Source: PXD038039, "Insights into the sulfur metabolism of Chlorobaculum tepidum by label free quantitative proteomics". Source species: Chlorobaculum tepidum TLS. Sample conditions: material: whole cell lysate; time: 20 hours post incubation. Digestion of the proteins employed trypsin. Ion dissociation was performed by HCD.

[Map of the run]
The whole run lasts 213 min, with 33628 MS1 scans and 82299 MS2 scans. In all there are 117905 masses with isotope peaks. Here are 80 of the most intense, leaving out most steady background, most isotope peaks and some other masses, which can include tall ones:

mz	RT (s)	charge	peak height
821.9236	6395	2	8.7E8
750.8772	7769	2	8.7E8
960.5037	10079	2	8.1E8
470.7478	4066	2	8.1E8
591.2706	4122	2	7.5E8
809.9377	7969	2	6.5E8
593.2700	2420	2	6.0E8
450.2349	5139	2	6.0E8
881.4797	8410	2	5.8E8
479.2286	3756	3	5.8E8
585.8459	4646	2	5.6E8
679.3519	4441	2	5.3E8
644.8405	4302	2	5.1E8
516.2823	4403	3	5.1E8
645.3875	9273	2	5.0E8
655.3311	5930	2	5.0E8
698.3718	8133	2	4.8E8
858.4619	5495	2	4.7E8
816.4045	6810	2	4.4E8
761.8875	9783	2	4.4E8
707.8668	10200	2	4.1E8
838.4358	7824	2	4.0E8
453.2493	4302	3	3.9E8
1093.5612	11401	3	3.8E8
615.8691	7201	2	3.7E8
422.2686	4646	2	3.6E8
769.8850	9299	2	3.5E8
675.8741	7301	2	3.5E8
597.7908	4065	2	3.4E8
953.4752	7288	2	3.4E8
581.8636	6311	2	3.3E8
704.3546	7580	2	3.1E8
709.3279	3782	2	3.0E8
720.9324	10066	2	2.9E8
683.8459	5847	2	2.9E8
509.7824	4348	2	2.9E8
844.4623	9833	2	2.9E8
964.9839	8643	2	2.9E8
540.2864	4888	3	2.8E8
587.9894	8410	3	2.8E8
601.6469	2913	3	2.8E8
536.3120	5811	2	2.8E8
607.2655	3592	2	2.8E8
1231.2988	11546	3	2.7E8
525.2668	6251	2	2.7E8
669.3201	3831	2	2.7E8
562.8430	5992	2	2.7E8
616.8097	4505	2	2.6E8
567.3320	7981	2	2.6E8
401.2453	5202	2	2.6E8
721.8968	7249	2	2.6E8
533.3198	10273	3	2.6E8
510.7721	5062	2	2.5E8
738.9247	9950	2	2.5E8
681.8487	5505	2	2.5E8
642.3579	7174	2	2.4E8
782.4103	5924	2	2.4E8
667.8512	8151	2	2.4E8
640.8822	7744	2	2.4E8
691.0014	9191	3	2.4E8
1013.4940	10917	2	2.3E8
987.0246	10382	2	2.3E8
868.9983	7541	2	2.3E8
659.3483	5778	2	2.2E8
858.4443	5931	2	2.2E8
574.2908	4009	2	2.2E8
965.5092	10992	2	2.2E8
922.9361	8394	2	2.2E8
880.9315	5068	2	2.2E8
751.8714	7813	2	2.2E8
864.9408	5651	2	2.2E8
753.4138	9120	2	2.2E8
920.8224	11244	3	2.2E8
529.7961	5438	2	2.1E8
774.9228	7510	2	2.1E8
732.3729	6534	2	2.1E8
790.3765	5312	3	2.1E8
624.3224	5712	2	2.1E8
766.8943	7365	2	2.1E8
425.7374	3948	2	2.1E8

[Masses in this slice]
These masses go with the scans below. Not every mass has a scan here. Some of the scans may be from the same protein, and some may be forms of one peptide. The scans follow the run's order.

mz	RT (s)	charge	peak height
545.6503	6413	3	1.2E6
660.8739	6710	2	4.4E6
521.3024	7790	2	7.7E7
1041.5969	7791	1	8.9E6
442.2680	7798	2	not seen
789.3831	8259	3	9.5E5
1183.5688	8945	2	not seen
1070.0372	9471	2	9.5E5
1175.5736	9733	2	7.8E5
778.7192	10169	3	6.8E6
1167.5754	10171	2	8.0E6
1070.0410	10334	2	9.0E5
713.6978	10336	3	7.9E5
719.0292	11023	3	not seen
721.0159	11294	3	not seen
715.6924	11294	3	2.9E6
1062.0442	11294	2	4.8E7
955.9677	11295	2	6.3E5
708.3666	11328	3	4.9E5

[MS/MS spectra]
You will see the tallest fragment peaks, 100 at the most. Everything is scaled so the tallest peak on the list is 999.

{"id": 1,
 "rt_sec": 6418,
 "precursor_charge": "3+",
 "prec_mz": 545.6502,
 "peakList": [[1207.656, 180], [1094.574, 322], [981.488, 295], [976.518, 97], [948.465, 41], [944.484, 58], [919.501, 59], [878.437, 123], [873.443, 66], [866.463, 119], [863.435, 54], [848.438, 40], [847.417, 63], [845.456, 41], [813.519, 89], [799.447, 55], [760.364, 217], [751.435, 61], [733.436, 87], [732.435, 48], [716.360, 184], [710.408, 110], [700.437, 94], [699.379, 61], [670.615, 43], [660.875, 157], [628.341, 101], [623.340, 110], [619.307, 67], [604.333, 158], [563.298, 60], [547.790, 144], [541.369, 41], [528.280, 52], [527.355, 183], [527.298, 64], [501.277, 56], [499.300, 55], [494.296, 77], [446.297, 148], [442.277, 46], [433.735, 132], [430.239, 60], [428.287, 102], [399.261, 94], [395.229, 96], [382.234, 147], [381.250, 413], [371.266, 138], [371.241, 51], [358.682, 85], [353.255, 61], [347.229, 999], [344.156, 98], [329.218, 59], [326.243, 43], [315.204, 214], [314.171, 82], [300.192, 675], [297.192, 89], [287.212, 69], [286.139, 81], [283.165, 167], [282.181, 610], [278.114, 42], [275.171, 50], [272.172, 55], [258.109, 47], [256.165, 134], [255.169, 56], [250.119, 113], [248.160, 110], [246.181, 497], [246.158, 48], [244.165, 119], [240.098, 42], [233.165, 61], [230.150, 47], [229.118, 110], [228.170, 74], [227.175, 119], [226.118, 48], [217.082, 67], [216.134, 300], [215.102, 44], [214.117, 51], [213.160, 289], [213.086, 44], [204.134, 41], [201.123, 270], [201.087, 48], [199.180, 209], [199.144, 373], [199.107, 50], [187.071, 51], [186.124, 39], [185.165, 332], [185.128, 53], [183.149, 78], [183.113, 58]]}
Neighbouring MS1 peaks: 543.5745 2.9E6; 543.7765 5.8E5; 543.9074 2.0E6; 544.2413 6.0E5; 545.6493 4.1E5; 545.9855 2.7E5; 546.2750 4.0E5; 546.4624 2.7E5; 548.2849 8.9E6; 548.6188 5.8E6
Peak annotations: y2+ (248.160), y3+ (395.229), y4+ (494.296), y5+ (623.340), y6+ (751.435), y7+ (866.463), y7++ (433.735), y8+ (981.488), y9+ (1094.574), y9++ (547.790), y10+ (1207.656), y10++ (604.333), y11++ (660.875), y12++ (710.408), b2+ (216.134), b3+ (315.204), b4+ (428.287), b5+ (541.369), y2-H2O+ (230.150), b2-NH3+ (199.107), b3-H2O+ (297.192), internal VII (326.243)
Putative peptide: SKVIILDDKEVFTK (99%)
Source protein: Sulfide dehydrogenase, flavoprotein subunit (fccB-1, Q8KDN1)

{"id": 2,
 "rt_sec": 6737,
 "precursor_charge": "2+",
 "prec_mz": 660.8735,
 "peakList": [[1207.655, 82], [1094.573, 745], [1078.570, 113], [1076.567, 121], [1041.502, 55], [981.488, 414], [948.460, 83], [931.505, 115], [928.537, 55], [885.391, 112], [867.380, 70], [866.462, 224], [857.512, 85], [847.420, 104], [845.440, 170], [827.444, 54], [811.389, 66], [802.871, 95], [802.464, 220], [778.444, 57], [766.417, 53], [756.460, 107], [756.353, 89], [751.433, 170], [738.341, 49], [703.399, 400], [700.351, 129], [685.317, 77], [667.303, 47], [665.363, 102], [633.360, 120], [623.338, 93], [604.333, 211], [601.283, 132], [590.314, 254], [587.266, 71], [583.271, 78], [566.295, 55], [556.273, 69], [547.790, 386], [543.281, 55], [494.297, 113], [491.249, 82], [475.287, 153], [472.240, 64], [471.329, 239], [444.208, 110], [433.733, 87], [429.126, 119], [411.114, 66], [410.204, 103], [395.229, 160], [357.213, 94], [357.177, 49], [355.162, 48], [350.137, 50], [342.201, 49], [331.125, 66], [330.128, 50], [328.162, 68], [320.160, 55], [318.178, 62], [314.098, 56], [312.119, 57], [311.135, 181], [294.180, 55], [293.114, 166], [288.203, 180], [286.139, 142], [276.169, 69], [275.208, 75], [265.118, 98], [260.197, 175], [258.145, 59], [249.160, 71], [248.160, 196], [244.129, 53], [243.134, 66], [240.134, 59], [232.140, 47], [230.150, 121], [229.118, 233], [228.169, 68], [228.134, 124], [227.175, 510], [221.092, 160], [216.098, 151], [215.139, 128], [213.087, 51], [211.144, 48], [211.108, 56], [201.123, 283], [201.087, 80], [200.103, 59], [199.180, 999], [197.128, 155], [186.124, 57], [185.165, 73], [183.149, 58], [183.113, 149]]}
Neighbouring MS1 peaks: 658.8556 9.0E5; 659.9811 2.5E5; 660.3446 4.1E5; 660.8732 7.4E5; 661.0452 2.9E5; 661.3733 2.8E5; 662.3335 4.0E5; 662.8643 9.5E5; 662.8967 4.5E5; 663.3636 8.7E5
Relative to scan 1, the neutral mass is about 314.20 Da lighter. The peaks in common include scan 1's y6+, y7+, y7++, y8+, y9+, y9++, y10+ and y10++. Moved by the same mass: scan 1's b5+ to 227.175 (b2+ here).
Peak annotations: y2+ (248.160), y3+ (395.229), y4+ (494.297), y5+ (623.338), y6+ (751.433), y7+ (866.462), y7++ (433.733), y8+ (981.488), y8++ (491.249), y9+ (1094.573), y9++ (547.790), y10+ (1207.655), y10++ (604.333), b2+ (227.175), b7+ (827.444), y2-H2O+ (230.150), y9-H2O+ (1076.567), a2+ (199.180), internal ILD (342.201), internal KEV (357.213), internal LDDK (472.240)
Putative peptide: IILDDKEVFTK (99%)
Source protein: Sulfide dehydrogenase, flavoprotein subunit (fccB-1, Q8KDN1)

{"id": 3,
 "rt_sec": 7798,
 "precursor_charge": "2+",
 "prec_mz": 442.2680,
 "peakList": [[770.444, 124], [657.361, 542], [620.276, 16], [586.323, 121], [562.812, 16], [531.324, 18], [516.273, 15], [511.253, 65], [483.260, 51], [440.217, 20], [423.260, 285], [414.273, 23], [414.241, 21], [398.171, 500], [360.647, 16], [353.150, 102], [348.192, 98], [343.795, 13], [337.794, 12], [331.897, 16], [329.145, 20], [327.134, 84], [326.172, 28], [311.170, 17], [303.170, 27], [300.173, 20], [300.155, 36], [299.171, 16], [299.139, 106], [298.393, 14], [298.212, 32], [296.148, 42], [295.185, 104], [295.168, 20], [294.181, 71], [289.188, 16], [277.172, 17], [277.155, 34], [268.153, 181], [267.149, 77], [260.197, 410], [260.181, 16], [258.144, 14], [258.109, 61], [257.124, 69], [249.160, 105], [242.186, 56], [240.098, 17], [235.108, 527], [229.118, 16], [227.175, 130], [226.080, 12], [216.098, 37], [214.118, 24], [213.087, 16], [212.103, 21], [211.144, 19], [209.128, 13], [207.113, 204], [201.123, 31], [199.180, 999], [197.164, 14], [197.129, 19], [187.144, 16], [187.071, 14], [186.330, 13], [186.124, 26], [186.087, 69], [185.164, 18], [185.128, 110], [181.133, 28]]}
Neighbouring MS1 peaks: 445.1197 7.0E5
Peak annotations: y2+ (260.197), y3+ (423.260), y4+ (586.323), y5+ (657.361), y6+ (770.444), b2+ (227.175), b3+ (298.212), y2-H2O+ (242.186), a2+ (199.180), internal IA (185.128), internal AY-CO (207.113), internal AY (235.108), internal YL-CO (249.160), internal YL (277.155), internal YY-CO (299.139), internal YY (327.134), internal IAY (348.192), internal AYY (398.171), internal YYL (440.217), internal IAYY (511.253)
Putative peptide: LIAYYLK (95%)
Source protein: Sulfide dehydrogenase, flavoprotein subunit (fccB-1, Q8KDN1)

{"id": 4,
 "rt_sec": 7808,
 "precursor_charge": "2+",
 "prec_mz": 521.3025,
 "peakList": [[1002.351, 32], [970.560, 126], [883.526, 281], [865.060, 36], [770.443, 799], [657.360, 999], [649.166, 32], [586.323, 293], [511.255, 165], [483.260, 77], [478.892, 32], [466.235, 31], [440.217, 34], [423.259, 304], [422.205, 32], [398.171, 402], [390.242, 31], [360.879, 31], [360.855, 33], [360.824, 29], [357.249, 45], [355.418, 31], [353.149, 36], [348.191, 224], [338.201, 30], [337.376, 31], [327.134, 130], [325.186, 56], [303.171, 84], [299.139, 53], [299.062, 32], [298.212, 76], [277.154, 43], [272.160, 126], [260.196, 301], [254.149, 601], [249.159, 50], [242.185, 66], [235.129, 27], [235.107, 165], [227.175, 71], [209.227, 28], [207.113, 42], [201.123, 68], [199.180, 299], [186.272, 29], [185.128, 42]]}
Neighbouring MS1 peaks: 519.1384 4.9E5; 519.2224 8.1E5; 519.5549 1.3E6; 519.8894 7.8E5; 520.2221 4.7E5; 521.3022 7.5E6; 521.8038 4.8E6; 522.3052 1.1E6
Compared with scan 3, this peptide measures about 158.07 Da heavier. Shared peaks include scan 3's y2+, y3+, y4+, y5+ and y6+.
Peak annotations: y2+ (260.196), y3+ (423.259), y4+ (586.323), y5+ (657.360), y6+ (770.443), y7+ (883.526), y8+ (970.560), b3+ (272.160), y2-H2O+ (242.185), b3-H2O+ (254.149), internal IA (185.128), internal LI-CO (199.180), internal SL (201.123), internal AY-CO (207.113), internal LI (227.175), internal AY (235.107), internal YL-CO (249.159), internal YL (277.154), internal LIA (298.212), internal YY-CO (299.139), internal YY (327.134), internal IAY (348.191), internal AYY (398.171), internal YYL (440.217), internal IAYY (511.255)
Putative peptide: ASLIAYYLK (99%)
Source protein: Sulfide dehydrogenase, flavoprotein subunit (fccB-1, Q8KDN1)

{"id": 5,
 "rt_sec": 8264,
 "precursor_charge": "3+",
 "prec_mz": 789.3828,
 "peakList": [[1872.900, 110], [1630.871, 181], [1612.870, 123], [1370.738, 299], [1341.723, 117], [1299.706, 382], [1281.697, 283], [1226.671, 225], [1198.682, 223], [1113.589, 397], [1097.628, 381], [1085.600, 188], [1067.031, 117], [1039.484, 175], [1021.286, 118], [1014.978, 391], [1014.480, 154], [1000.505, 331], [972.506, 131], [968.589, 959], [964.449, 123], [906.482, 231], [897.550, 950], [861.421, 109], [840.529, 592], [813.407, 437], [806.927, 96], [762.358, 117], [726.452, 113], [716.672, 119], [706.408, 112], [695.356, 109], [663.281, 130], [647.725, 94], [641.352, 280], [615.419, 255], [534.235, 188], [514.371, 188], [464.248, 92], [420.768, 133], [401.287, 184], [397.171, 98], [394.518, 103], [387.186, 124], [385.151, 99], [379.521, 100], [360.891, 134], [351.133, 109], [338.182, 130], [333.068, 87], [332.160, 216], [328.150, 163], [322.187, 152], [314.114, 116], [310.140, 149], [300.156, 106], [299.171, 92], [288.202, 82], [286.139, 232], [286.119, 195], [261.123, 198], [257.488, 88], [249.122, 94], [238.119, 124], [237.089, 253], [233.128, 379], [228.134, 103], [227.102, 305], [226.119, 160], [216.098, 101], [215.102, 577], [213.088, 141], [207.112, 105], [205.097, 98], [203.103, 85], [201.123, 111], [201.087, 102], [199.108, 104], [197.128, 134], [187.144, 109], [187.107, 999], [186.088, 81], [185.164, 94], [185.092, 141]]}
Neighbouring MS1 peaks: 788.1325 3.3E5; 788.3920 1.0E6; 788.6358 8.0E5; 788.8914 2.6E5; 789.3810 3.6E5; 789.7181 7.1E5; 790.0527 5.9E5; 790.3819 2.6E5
Peak annotations: y2+ (288.202), y3+ (401.287), y4+ (514.371), y5+ (615.419), y7+ (840.529), y7++ (420.768), y8+ (897.550), y9+ (968.589), y10+ (1097.628), y11+ (1299.706), y12+ (1370.738), b2+ (215.102), b3+ (286.139), y6-NH3+ (726.452), y11-H2O+ (1281.697), y11-H2O++ (641.352), y14-H2O++ (806.927), b4-H2O+ (397.171), a2+ (187.107), internal AE (201.087), internal PQ (226.119), internal PY-CO (233.128), internal PY (261.123), internal VAE (300.156), internal PYA (332.160), internal VAES (387.186), internal PYAW[Oxidation] (534.235), internal PYAW[Oxidation]E (663.281)
Putative peptide: DVAESSM[Oxidation]PYAW[Oxidation]EAGPQTLLLR (90%)
Source protein: Sulfide dehydrogenase, flavoprotein subunit (fccB-1, Q8KDN1)

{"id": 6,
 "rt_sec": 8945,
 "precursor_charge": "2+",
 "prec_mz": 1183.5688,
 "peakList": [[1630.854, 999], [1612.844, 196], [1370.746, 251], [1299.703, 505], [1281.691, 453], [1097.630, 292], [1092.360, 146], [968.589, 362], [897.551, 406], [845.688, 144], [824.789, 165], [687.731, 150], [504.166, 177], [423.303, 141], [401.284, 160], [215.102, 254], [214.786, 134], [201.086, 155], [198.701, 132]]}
Peak annotations: y3+ (401.284), y8+ (897.551), y9+ (968.589), y10+ (1097.630), y11+ (1299.703), y12+ (1370.746), y14+ (1630.854), b2+ (215.102), y11-H2O+ (1281.691), y14-H2O+ (1612.844), internal AE (201.086)
Putative peptide: DVAESSM[Oxidation]PYAW[Oxidation]EAGPQTLLLR (40%)
Source protein: Sulfide dehydrogenase, flavoprotein subunit (fccB-1, Q8KDN1), if the peptide is right

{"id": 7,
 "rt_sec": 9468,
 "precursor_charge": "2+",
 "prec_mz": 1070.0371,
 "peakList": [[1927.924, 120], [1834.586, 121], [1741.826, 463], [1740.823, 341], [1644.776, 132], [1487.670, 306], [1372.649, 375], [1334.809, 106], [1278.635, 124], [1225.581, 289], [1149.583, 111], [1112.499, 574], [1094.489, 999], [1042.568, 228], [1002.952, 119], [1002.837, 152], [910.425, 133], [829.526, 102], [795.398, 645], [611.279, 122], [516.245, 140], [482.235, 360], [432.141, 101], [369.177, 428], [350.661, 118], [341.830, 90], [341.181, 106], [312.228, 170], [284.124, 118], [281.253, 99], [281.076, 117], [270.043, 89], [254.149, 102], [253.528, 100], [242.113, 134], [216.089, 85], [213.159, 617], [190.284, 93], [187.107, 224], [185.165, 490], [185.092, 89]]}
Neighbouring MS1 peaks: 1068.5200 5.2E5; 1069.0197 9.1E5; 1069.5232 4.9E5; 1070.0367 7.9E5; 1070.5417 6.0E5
Peak annotations: y4+ (482.235), y5+ (611.279), y7+ (795.398), y8+ (910.425), y9+ (1112.499), y10+ (1225.581), y11+ (1372.649), y12+ (1487.670), y15+ (1740.823), b2+ (213.159), b3+ (312.228), y9-H2O+ (1094.489), a2+ (185.165), internal SP (185.092), internal VS (187.107), internal SPG (242.113), internal PGV (254.149), internal VSPG (341.181), internal PGVD (369.177), internal PGVDF (516.245), y15+ 13C (1741.826)
Putative peptide: LVVSPGVDFIW[Oxidation]DAIEGYSR (90%)
Source protein: Sulfide dehydrogenase, flavoprotein subunit (fccB-1, Q8KDN1)

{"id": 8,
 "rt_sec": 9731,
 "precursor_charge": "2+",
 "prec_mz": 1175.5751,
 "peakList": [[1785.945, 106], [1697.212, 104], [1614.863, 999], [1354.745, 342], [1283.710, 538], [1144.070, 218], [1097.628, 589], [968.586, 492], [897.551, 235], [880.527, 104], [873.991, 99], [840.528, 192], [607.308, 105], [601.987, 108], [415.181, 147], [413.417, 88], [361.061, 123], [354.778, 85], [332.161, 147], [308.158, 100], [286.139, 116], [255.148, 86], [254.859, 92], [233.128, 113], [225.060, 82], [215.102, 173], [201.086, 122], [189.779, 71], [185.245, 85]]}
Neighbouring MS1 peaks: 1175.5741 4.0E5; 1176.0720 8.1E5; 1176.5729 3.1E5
Against scan 5, the neutral mass is about 15.99 Da lighter. Shared peaks include that scan's b2+, b3+, y7+, y8+, y9+ and y10+. Shifted by that mass: scan 5's y11+ to 1283.710, y12+ to 1354.745.
Peak annotations: y7+ (840.528), y8+ (897.551), y9+ (968.586), y10+ (1097.628), y11+ (1283.710), y12+ (1354.745), y14+ (1614.863), b2+ (215.102), b3+ (286.139), b4+ (415.181), y8-NH3+ (880.527), internal AE (201.086), internal PYA (332.161)
Putative peptide: DVAESSM[Oxidation]PYAWEAGPQTLLLR (99%)
Source protein: Sulfide dehydrogenase, flavoprotein subunit (fccB-1, Q8KDN1)

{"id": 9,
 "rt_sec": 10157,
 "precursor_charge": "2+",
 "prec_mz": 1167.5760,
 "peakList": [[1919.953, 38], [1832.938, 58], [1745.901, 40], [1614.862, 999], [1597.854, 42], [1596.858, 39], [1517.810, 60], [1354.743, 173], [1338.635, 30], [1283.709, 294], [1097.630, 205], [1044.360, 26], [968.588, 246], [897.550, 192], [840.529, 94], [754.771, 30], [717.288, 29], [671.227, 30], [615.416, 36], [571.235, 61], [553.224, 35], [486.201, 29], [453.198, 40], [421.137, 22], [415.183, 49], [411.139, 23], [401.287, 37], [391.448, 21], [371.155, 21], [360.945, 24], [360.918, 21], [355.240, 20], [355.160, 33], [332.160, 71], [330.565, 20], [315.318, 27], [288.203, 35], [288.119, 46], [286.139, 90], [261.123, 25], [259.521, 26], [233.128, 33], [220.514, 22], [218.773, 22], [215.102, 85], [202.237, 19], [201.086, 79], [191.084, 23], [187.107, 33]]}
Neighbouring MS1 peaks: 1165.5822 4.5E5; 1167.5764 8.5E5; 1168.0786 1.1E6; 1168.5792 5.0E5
Compared with scan 8, the neutral mass is about 16.00 Da lighter. Recurring here: that scan's b4+, y7+, y8+, y9+, y10+, y11+, y12+ and y14+.
Peak annotations: y2+ (288.203), y3+ (401.287), y5+ (615.416), y7+ (840.529), y8+ (897.550), y9+ (968.588), y10+ (1097.630), y11+ (1283.709), y12+ (1354.743), y13+ (1517.810), y14+ (1614.862), y15+ (1745.901), y16+ (1832.938), y17+ (1919.953), b2+ (215.102), b3+ (286.139), b4+ (415.183), y14-H2O+ (1596.858), b6-H2O+ (571.235), a2+ (187.107), internal AE (201.086), internal PY-CO (233.128), internal PY (261.123), internal AES (288.119), internal PYA (332.160), internal EAGP (355.160), y14-H2O+ 13C (1597.854)
Putative peptide: DVAESSMPYAWEAGPQTLLLR (99%)
Source protein: Sulfide dehydrogenase, flavoprotein subunit (fccB-1, Q8KDN1)

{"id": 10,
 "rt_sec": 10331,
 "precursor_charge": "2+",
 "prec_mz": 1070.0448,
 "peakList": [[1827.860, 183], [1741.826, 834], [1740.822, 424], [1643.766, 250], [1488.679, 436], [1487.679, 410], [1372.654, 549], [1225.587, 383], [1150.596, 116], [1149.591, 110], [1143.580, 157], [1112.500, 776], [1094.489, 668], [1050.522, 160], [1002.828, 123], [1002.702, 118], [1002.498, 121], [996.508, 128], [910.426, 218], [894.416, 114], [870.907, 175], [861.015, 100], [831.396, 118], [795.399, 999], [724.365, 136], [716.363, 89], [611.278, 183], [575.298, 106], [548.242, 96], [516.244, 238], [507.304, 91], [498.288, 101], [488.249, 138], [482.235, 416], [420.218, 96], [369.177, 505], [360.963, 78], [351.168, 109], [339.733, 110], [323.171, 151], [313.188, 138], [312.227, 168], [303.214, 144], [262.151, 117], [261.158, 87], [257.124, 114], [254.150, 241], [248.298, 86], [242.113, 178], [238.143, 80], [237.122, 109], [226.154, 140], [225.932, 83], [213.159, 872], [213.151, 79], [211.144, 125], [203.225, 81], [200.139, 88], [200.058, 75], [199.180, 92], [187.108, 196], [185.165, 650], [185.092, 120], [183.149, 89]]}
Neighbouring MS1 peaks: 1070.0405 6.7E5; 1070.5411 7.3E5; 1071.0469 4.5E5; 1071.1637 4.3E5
The same precursor as scan 7, but 14 min later. Recurring here: scan 7's y5+, y7+, y8+, y9+, y10+, y11+, y12+ and y15+.
Peak annotations: y2+ (262.151), y4+ (482.235), y5+ (611.278), y6+ (724.365), y7+ (795.399), y8+ (910.426), y9+ (1112.500), y10+ (1225.587), y11+ (1372.654), y12+ (1487.679), y14+ (1643.766), y15+ (1740.822), y15++ (870.907), y16+ (1827.860), b2+ (213.159), b3+ (312.227), y9-H2O+ (1094.489), y9-NH3++ (548.242), a2+ (185.165), internal SP (185.092), internal VS (187.108), internal SPG (242.113), internal PGV (254.150), internal FI (261.158), internal PGVD (369.177), internal PGVDF (516.244), y12+ 13C (1488.679), y15+ 13C (1741.826)
Putative peptide: LVVSPGVDFIW[Oxidation]DAIEGYSR (90%)
Source protein: Sulfide dehydrogenase, flavoprotein subunit (fccB-1, Q8KDN1)

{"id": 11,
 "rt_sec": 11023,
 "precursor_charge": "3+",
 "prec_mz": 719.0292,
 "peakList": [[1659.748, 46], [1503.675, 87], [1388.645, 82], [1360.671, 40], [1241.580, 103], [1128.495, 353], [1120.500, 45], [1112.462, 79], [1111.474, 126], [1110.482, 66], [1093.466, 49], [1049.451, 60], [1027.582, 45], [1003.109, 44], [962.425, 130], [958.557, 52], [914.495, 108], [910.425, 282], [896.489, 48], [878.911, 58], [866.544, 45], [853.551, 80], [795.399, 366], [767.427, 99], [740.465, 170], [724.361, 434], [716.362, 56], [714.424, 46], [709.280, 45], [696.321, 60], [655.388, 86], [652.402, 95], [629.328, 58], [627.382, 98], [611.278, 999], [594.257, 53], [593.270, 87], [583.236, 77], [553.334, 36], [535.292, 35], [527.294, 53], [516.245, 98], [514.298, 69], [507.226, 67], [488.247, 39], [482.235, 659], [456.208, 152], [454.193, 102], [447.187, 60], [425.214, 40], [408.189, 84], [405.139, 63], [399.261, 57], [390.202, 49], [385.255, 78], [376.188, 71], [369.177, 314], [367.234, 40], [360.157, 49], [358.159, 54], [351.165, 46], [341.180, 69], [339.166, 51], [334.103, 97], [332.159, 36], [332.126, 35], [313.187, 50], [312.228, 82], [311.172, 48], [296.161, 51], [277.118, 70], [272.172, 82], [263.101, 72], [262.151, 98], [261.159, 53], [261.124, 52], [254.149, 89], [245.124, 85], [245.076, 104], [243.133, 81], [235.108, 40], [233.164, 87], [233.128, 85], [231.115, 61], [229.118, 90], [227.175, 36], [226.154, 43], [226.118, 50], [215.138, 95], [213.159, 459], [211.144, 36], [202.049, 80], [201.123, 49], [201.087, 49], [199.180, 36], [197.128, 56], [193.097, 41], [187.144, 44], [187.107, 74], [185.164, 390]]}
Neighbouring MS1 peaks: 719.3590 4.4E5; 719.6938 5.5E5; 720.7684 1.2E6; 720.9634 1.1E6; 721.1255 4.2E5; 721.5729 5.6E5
Compared with scan 10, this peptide measures about 15.99 Da heavier. Recurring here: scan 10's b2+, b3+, y2+, y4+, y5+, y6+, y7+ and y8+. Moved by the same mass: scan 10's y9+ to 1128.495, y10+ to 1241.580, y11+ to 1388.645, y12+ to 1503.675, y14+ to 1659.748.
Peak annotations: y2+ (262.151), y3+ (425.214), y4+ (482.235), y5+ (611.278), y6+ (724.361), y7+ (795.399), y8+ (910.425), y9+ (1128.495), y10+ (1241.580), y11+ (1388.645), y12+ (1503.675), y14+ (1659.748), y15++ (878.911), b2+ (213.159), b3+ (312.228), b4+ (399.261), b6+ (553.334), b7+ (652.402), b8+ (767.427), b9+ (914.495), b10+ (1027.582), b12+ (1360.671), y2-NH3+ (245.124), y3-NH3+ (408.189), y5-H2O+ (593.270), y9-H2O+ (1110.482), y9-NH3+ (1111.474), b9-H2O+ (896.489), a2+ (185.164), internal VS (187.107), internal IE-CO (215.138), internal FI-CO (233.164), internal DF-CO (235.108), internal IE (243.133), internal PGV (254.149), internal FI (261.159), internal DF (263.101), internal IW[Dioxidation] (332.159), internal W[Dioxidation]D (334.103), internal VSPG (341.180), internal PGVD (369.177), internal DFI (376.188), internal W[Dioxidation]DA (405.139), internal IW[Dioxidation]D (447.187), internal PGVDF (516.245), internal DFIW[Dioxidation] (594.257), internal PGVDFI (629.328)
Putative peptide: LVVSPGVDFIW[Dioxidation]DAIEGYSR (90%)
Source protein: Sulfide dehydrogenase, flavoprotein subunit (fccB-1, Q8KDN1)

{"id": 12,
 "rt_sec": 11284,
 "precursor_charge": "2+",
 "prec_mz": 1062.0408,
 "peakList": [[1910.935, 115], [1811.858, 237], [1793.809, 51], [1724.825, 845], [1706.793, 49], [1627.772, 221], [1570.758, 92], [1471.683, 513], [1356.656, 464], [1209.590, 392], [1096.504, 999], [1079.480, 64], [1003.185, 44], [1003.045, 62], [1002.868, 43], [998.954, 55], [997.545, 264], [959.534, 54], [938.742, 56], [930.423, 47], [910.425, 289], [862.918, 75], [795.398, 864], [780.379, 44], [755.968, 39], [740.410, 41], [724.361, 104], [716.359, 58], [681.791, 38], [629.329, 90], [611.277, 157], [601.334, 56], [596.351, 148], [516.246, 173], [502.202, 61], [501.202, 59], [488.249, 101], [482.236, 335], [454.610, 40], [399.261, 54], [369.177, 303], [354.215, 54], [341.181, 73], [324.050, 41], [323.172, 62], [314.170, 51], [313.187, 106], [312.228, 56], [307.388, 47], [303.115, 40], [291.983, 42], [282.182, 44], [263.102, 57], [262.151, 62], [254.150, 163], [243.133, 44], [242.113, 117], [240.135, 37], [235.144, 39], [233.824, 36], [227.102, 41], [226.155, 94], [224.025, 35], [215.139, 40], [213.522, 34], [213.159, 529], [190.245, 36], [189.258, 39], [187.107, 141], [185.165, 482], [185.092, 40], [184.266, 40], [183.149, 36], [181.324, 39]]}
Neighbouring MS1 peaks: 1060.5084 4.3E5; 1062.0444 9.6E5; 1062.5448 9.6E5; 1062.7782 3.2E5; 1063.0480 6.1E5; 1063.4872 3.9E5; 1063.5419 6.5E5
Relative to scan 7, the neutral mass is about 15.99 Da lighter. Shared peaks include scan 7's b2+, b3+, y4+, y5+, y7+ and y8+. Shifted by that mass: that scan's y9+ to 1096.504, y10+ to 1209.590, y11+ to 1356.656, y12+ to 1471.683, y15+ to 1724.825.
Peak annotations: y2+ (262.151), y4+ (482.236), y5+ (611.277), y6+ (724.361), y7+ (795.398), y8+ (910.425), y9+ (1096.504), y10+ (1209.590), y11+ (1356.656), y12+ (1471.683), y13+ (1570.758), y14+ (1627.772), y15+ (1724.825), y15++ (862.918), y16+ (1811.858), y17+ (1910.935), b2+ (213.159), b3+ (312.228), b4+ (399.261), y9-NH3+ (1079.480), a2+ (185.165), internal SP (185.092), internal VS (187.107), internal IE-CO (215.139), internal SPG (242.113), internal IE (243.133), internal PGV (254.150), internal DF (263.102), internal AIE (314.170), internal VSPG (341.181), internal PGVD (369.177), internal PGVDF (516.246), internal PGVDFI (629.329)
Putative peptide: LVVSPGVDFIWDAIEGYSR (99%)
Source protein: Sulfide dehydrogenase, flavoprotein subunit (fccB-1, Q8KDN1)

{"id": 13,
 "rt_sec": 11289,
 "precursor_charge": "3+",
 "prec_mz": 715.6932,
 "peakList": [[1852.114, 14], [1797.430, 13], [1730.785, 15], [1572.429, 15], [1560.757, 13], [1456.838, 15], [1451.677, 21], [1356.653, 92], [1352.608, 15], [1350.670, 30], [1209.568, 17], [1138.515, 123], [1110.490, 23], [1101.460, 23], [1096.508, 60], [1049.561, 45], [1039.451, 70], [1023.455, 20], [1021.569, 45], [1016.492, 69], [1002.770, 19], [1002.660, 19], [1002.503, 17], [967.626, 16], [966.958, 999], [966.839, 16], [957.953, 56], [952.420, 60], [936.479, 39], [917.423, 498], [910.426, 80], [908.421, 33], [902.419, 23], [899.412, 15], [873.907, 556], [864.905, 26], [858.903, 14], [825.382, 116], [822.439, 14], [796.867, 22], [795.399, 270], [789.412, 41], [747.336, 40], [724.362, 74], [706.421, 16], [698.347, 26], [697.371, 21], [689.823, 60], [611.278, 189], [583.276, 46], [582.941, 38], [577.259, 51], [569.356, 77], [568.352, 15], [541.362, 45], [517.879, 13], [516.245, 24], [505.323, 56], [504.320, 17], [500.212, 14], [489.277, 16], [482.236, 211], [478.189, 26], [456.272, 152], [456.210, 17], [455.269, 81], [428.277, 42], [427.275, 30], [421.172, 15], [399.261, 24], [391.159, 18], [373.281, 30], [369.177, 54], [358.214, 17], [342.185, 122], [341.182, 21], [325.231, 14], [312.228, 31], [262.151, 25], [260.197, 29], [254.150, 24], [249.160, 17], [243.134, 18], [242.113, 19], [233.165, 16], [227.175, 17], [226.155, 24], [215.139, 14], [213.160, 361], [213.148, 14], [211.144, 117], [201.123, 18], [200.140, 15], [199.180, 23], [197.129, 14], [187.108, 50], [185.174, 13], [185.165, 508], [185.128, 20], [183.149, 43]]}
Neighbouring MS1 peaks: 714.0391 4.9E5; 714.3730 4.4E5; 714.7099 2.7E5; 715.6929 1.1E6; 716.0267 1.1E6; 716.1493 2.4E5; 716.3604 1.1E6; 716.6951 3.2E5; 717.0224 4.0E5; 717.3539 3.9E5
Relative to scan 12, this peptide measures about 21.99 Da heavier. Shared peaks include scan 12's y2+, y4+, y5+, y6+, y7+, y8+, y9+ and y11+. Shifted by that mass, divided by the ion's charge: that scan's y15++ to 873.907.
Peak annotations: y2+ (262.151), y4+ (482.236), y5+ (611.278), y6+ (724.362), y7+ (795.399), y8+ (910.426), y9+ (1096.508), y11+ (1356.653), y12++ (747.336), y13++ (796.867), y14++ (825.382), y15++ (873.907), y16++ (917.423), y17++ (966.958), y18++ (1016.492), b2+ (213.160), b3+ (312.228), b4+ (399.261), b8+ (789.412), b9+ (936.479), b10+ (1049.561), b12+ (1350.670), y15-H2O++ (864.905), y16-H2O++ (908.421), y17-H2O++ (957.953), a2+ (185.165), a10+ (1021.569), internal AI (185.128), internal VS (187.108), internal IE-CO (215.139), internal SPG (242.113), internal IE (243.134), internal PGV (254.150), internal VSPG (341.182), internal PGVD[Cation:Na] (391.159)
Putative peptide: LVVSPGVDFIWDAIEGYSR, carrying a sodium ion in place of a proton (+21.982 Da) at an undetermined site (90%)
Source protein: Sulfide dehydrogenase, flavoprotein subunit (fccB-1, Q8KDN1)

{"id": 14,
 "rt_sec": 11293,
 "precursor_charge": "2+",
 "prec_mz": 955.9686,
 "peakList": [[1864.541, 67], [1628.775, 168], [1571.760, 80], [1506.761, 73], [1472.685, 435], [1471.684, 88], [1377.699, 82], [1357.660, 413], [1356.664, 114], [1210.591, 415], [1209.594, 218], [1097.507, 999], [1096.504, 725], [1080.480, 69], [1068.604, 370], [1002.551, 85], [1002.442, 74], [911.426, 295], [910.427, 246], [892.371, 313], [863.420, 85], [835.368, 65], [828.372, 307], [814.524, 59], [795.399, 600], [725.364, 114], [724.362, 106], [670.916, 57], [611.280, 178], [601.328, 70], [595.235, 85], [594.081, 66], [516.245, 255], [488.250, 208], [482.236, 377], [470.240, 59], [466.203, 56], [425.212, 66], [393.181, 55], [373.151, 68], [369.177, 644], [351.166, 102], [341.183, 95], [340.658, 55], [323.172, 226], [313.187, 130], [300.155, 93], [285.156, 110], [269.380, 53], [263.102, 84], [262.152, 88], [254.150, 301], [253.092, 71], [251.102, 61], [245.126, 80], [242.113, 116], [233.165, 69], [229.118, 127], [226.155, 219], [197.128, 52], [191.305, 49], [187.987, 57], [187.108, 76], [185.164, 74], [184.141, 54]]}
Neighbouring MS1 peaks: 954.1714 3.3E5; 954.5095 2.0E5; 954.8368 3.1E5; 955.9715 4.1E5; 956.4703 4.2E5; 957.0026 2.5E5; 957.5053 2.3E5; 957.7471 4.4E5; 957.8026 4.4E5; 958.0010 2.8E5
Relative to scan 12, this peptide measures about 212.14 Da lighter. The two peak together, so the shorter may have broken off the longer in the ion source. Recurring here: scan 12's y5+, y6+, y7+, y8+, y9+, y10+, y11+ and y12+.
Peak annotations: y2+ (262.152), y3+ (425.212), y4+ (482.236), y5+ (611.280), y6+ (724.362), y7+ (795.399), y8+ (910.427), y9+ (1096.504), y10+ (1209.594), y11+ (1356.664), y12+ (1471.684), b2+ (187.108), b4+ (341.183), y2-NH3+ (245.126), b4-H2O+ (323.172), a4+ (313.187), internal SPG (242.113), internal PGV (254.150), internal DAI (300.155), internal PGVD (369.177), internal WDA (373.151), internal PGVDF (516.245)
Putative peptide: VSPGVDFIWDAIEGYSR (99%)
Source protein: Sulfide dehydrogenase, flavoprotein subunit (fccB-1, Q8KDN1)

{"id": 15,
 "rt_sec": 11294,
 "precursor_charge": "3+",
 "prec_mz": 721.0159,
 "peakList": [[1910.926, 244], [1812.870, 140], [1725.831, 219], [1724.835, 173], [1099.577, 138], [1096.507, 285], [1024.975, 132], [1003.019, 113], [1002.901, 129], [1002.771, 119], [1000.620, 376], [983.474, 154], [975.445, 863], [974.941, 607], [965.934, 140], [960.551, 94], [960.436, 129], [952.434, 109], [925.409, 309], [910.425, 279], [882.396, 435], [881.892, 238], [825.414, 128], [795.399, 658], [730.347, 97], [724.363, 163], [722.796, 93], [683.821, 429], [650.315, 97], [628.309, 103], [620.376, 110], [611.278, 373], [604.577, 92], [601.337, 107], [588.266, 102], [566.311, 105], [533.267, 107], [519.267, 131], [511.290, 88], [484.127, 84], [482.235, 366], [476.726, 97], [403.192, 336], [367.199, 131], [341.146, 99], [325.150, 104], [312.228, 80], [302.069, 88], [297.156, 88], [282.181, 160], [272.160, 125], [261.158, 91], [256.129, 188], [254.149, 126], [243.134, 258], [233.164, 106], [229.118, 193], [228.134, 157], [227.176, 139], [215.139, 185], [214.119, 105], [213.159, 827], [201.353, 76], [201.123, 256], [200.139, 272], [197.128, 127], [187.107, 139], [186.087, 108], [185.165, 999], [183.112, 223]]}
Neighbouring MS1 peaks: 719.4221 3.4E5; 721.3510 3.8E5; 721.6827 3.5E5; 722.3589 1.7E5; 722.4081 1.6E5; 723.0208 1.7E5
Compared with scan 12, the neutral mass is about 37.96 Da heavier. Recurring here: that scan's b2+, b3+, y4+, y5+, y6+, y7+, y8+ and y9+. Moved by the same mass, divided by the ion's charge: that scan's y15++ to 881.892.
Peak annotations: y4+ (482.235), y5+ (611.278), y6+ (724.363), y7+ (795.399), y8+ (910.425), y9+ (1096.507), y15++ (881.892), y16++ (925.409), y17++ (974.941), b2+ (213.159), b3+ (312.228), y17-H2O++ (965.934), a2+ (185.165), internal PGV (254.149), y15++ 13C (882.396), y17++ 13C (975.445)
Putative peptide: LVVSPGVDFIWDAIEGYSR with a calcium ion in place of two protons (+37.947 Da); the site is not settled (90%)
Source protein: Sulfide dehydrogenase, flavoprotein subunit (fccB-1, Q8KDN1)

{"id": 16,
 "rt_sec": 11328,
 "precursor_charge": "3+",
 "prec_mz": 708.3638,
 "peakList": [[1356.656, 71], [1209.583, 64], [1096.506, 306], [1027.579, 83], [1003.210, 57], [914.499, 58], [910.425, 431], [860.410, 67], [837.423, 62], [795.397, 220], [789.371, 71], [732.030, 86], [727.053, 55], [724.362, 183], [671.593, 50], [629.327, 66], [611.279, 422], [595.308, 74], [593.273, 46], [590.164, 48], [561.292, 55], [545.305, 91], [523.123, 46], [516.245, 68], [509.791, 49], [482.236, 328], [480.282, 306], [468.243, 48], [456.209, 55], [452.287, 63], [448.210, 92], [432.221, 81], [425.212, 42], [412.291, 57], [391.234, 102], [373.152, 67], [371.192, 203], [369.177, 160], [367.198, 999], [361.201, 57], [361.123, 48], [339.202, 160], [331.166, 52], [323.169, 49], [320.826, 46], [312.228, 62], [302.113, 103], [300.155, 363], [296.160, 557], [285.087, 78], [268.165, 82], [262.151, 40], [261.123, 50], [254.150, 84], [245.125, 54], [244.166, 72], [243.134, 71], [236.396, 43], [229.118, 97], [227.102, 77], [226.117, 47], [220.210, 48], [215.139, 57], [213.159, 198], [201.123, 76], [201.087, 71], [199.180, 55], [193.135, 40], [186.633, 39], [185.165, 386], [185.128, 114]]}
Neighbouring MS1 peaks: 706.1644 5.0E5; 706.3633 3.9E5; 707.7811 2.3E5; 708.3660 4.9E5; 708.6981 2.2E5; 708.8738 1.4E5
Same neutral mass as scan 12, at another charge. Recurring here: scan 12's y4+, y5+, y6+, y7+, y8+, y9+, y10+ and y11+.
Peak annotations: y2+ (262.151), y3+ (425.212), y4+ (482.236), y5+ (611.279), y6+ (724.362), y7+ (795.397), y8+ (910.425), y9+ (1096.506), y10+ (1209.583), y11+ (1356.656), b2+ (213.159), b3+ (312.228), b9+ (914.499), b10+ (1027.579), y2-NH3+ (245.125), y5-H2O+ (593.273), a2+ (185.165), internal PGV (254.150), internal DAI (300.155), internal PGVD (369.177), internal AIEG (371.192), internal WDA (373.152), internal PGVDF (516.245), internal PGVDFI (629.327)
Putative peptide: LVVSPGVDFIWDAIEGYSR (99%)
Source protein: Sulfide dehydrogenase, flavoprotein subunit (fccB-1, Q8KDN1)

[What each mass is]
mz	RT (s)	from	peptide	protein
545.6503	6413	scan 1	SKVIILDDKEVFTK	fccB-1
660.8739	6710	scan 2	IILDDKEVFTK	fccB-1
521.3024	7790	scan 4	ASLIAYYLK	fccB-1
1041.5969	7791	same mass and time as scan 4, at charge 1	ASLIAYYLK	fccB-1
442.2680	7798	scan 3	LIAYYLK	fccB-1
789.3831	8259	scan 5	DVAESSM[Oxidation]PYAW[Oxidation]EAGPQTLLLR	fccB-1
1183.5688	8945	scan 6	DVAESSM[Oxidation]PYAW[Oxidation]EAGPQTLLLR (only a guess)	fccB-1, if the peptide is right
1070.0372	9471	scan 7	LVVSPGVDFIW[Oxidation]DAIEGYSR	fccB-1
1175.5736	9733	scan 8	DVAESSM[Oxidation]PYAWEAGPQTLLLR	fccB-1
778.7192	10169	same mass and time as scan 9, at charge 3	DVAESSMPYAWEAGPQTLLLR	fccB-1
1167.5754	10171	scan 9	DVAESSMPYAWEAGPQTLLLR	fccB-1
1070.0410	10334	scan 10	LVVSPGVDFIW[Oxidation]DAIEGYSR	fccB-1
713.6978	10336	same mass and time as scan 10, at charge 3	LVVSPGVDFIW[Oxidation]DAIEGYSR	fccB-1
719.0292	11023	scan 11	LVVSPGVDFIW[Dioxidation]DAIEGYSR	fccB-1
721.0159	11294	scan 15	LVVSPGVDFIWDAIEGYSR + a calcium ion in place of two protons (+37.947 Da) (site open)	fccB-1
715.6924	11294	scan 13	LVVSPGVDFIWDAIEGYSR, carrying a sodium ion in place of a proton (+21.982 Da) at an undetermined site	fccB-1
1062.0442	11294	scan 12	LVVSPGVDFIWDAIEGYSR	fccB-1
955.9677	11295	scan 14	VSPGVDFIWDAIEGYSR	fccB-1
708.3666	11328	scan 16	LVVSPGVDFIWDAIEGYSR	fccB-1

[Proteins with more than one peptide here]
- Scans 1, 2, 3, 4, 5, 7, 8, 9, 10, 11, 12, 13, 14, 15 and 16: 7 peptides of Sulfide dehydrogenase, flavoprotein subunit (fccB-1, Q8KDN1). These scans cover residues 135-174, 205-213 and 219-232 of its 430 residues. Scan 6 may belong here too.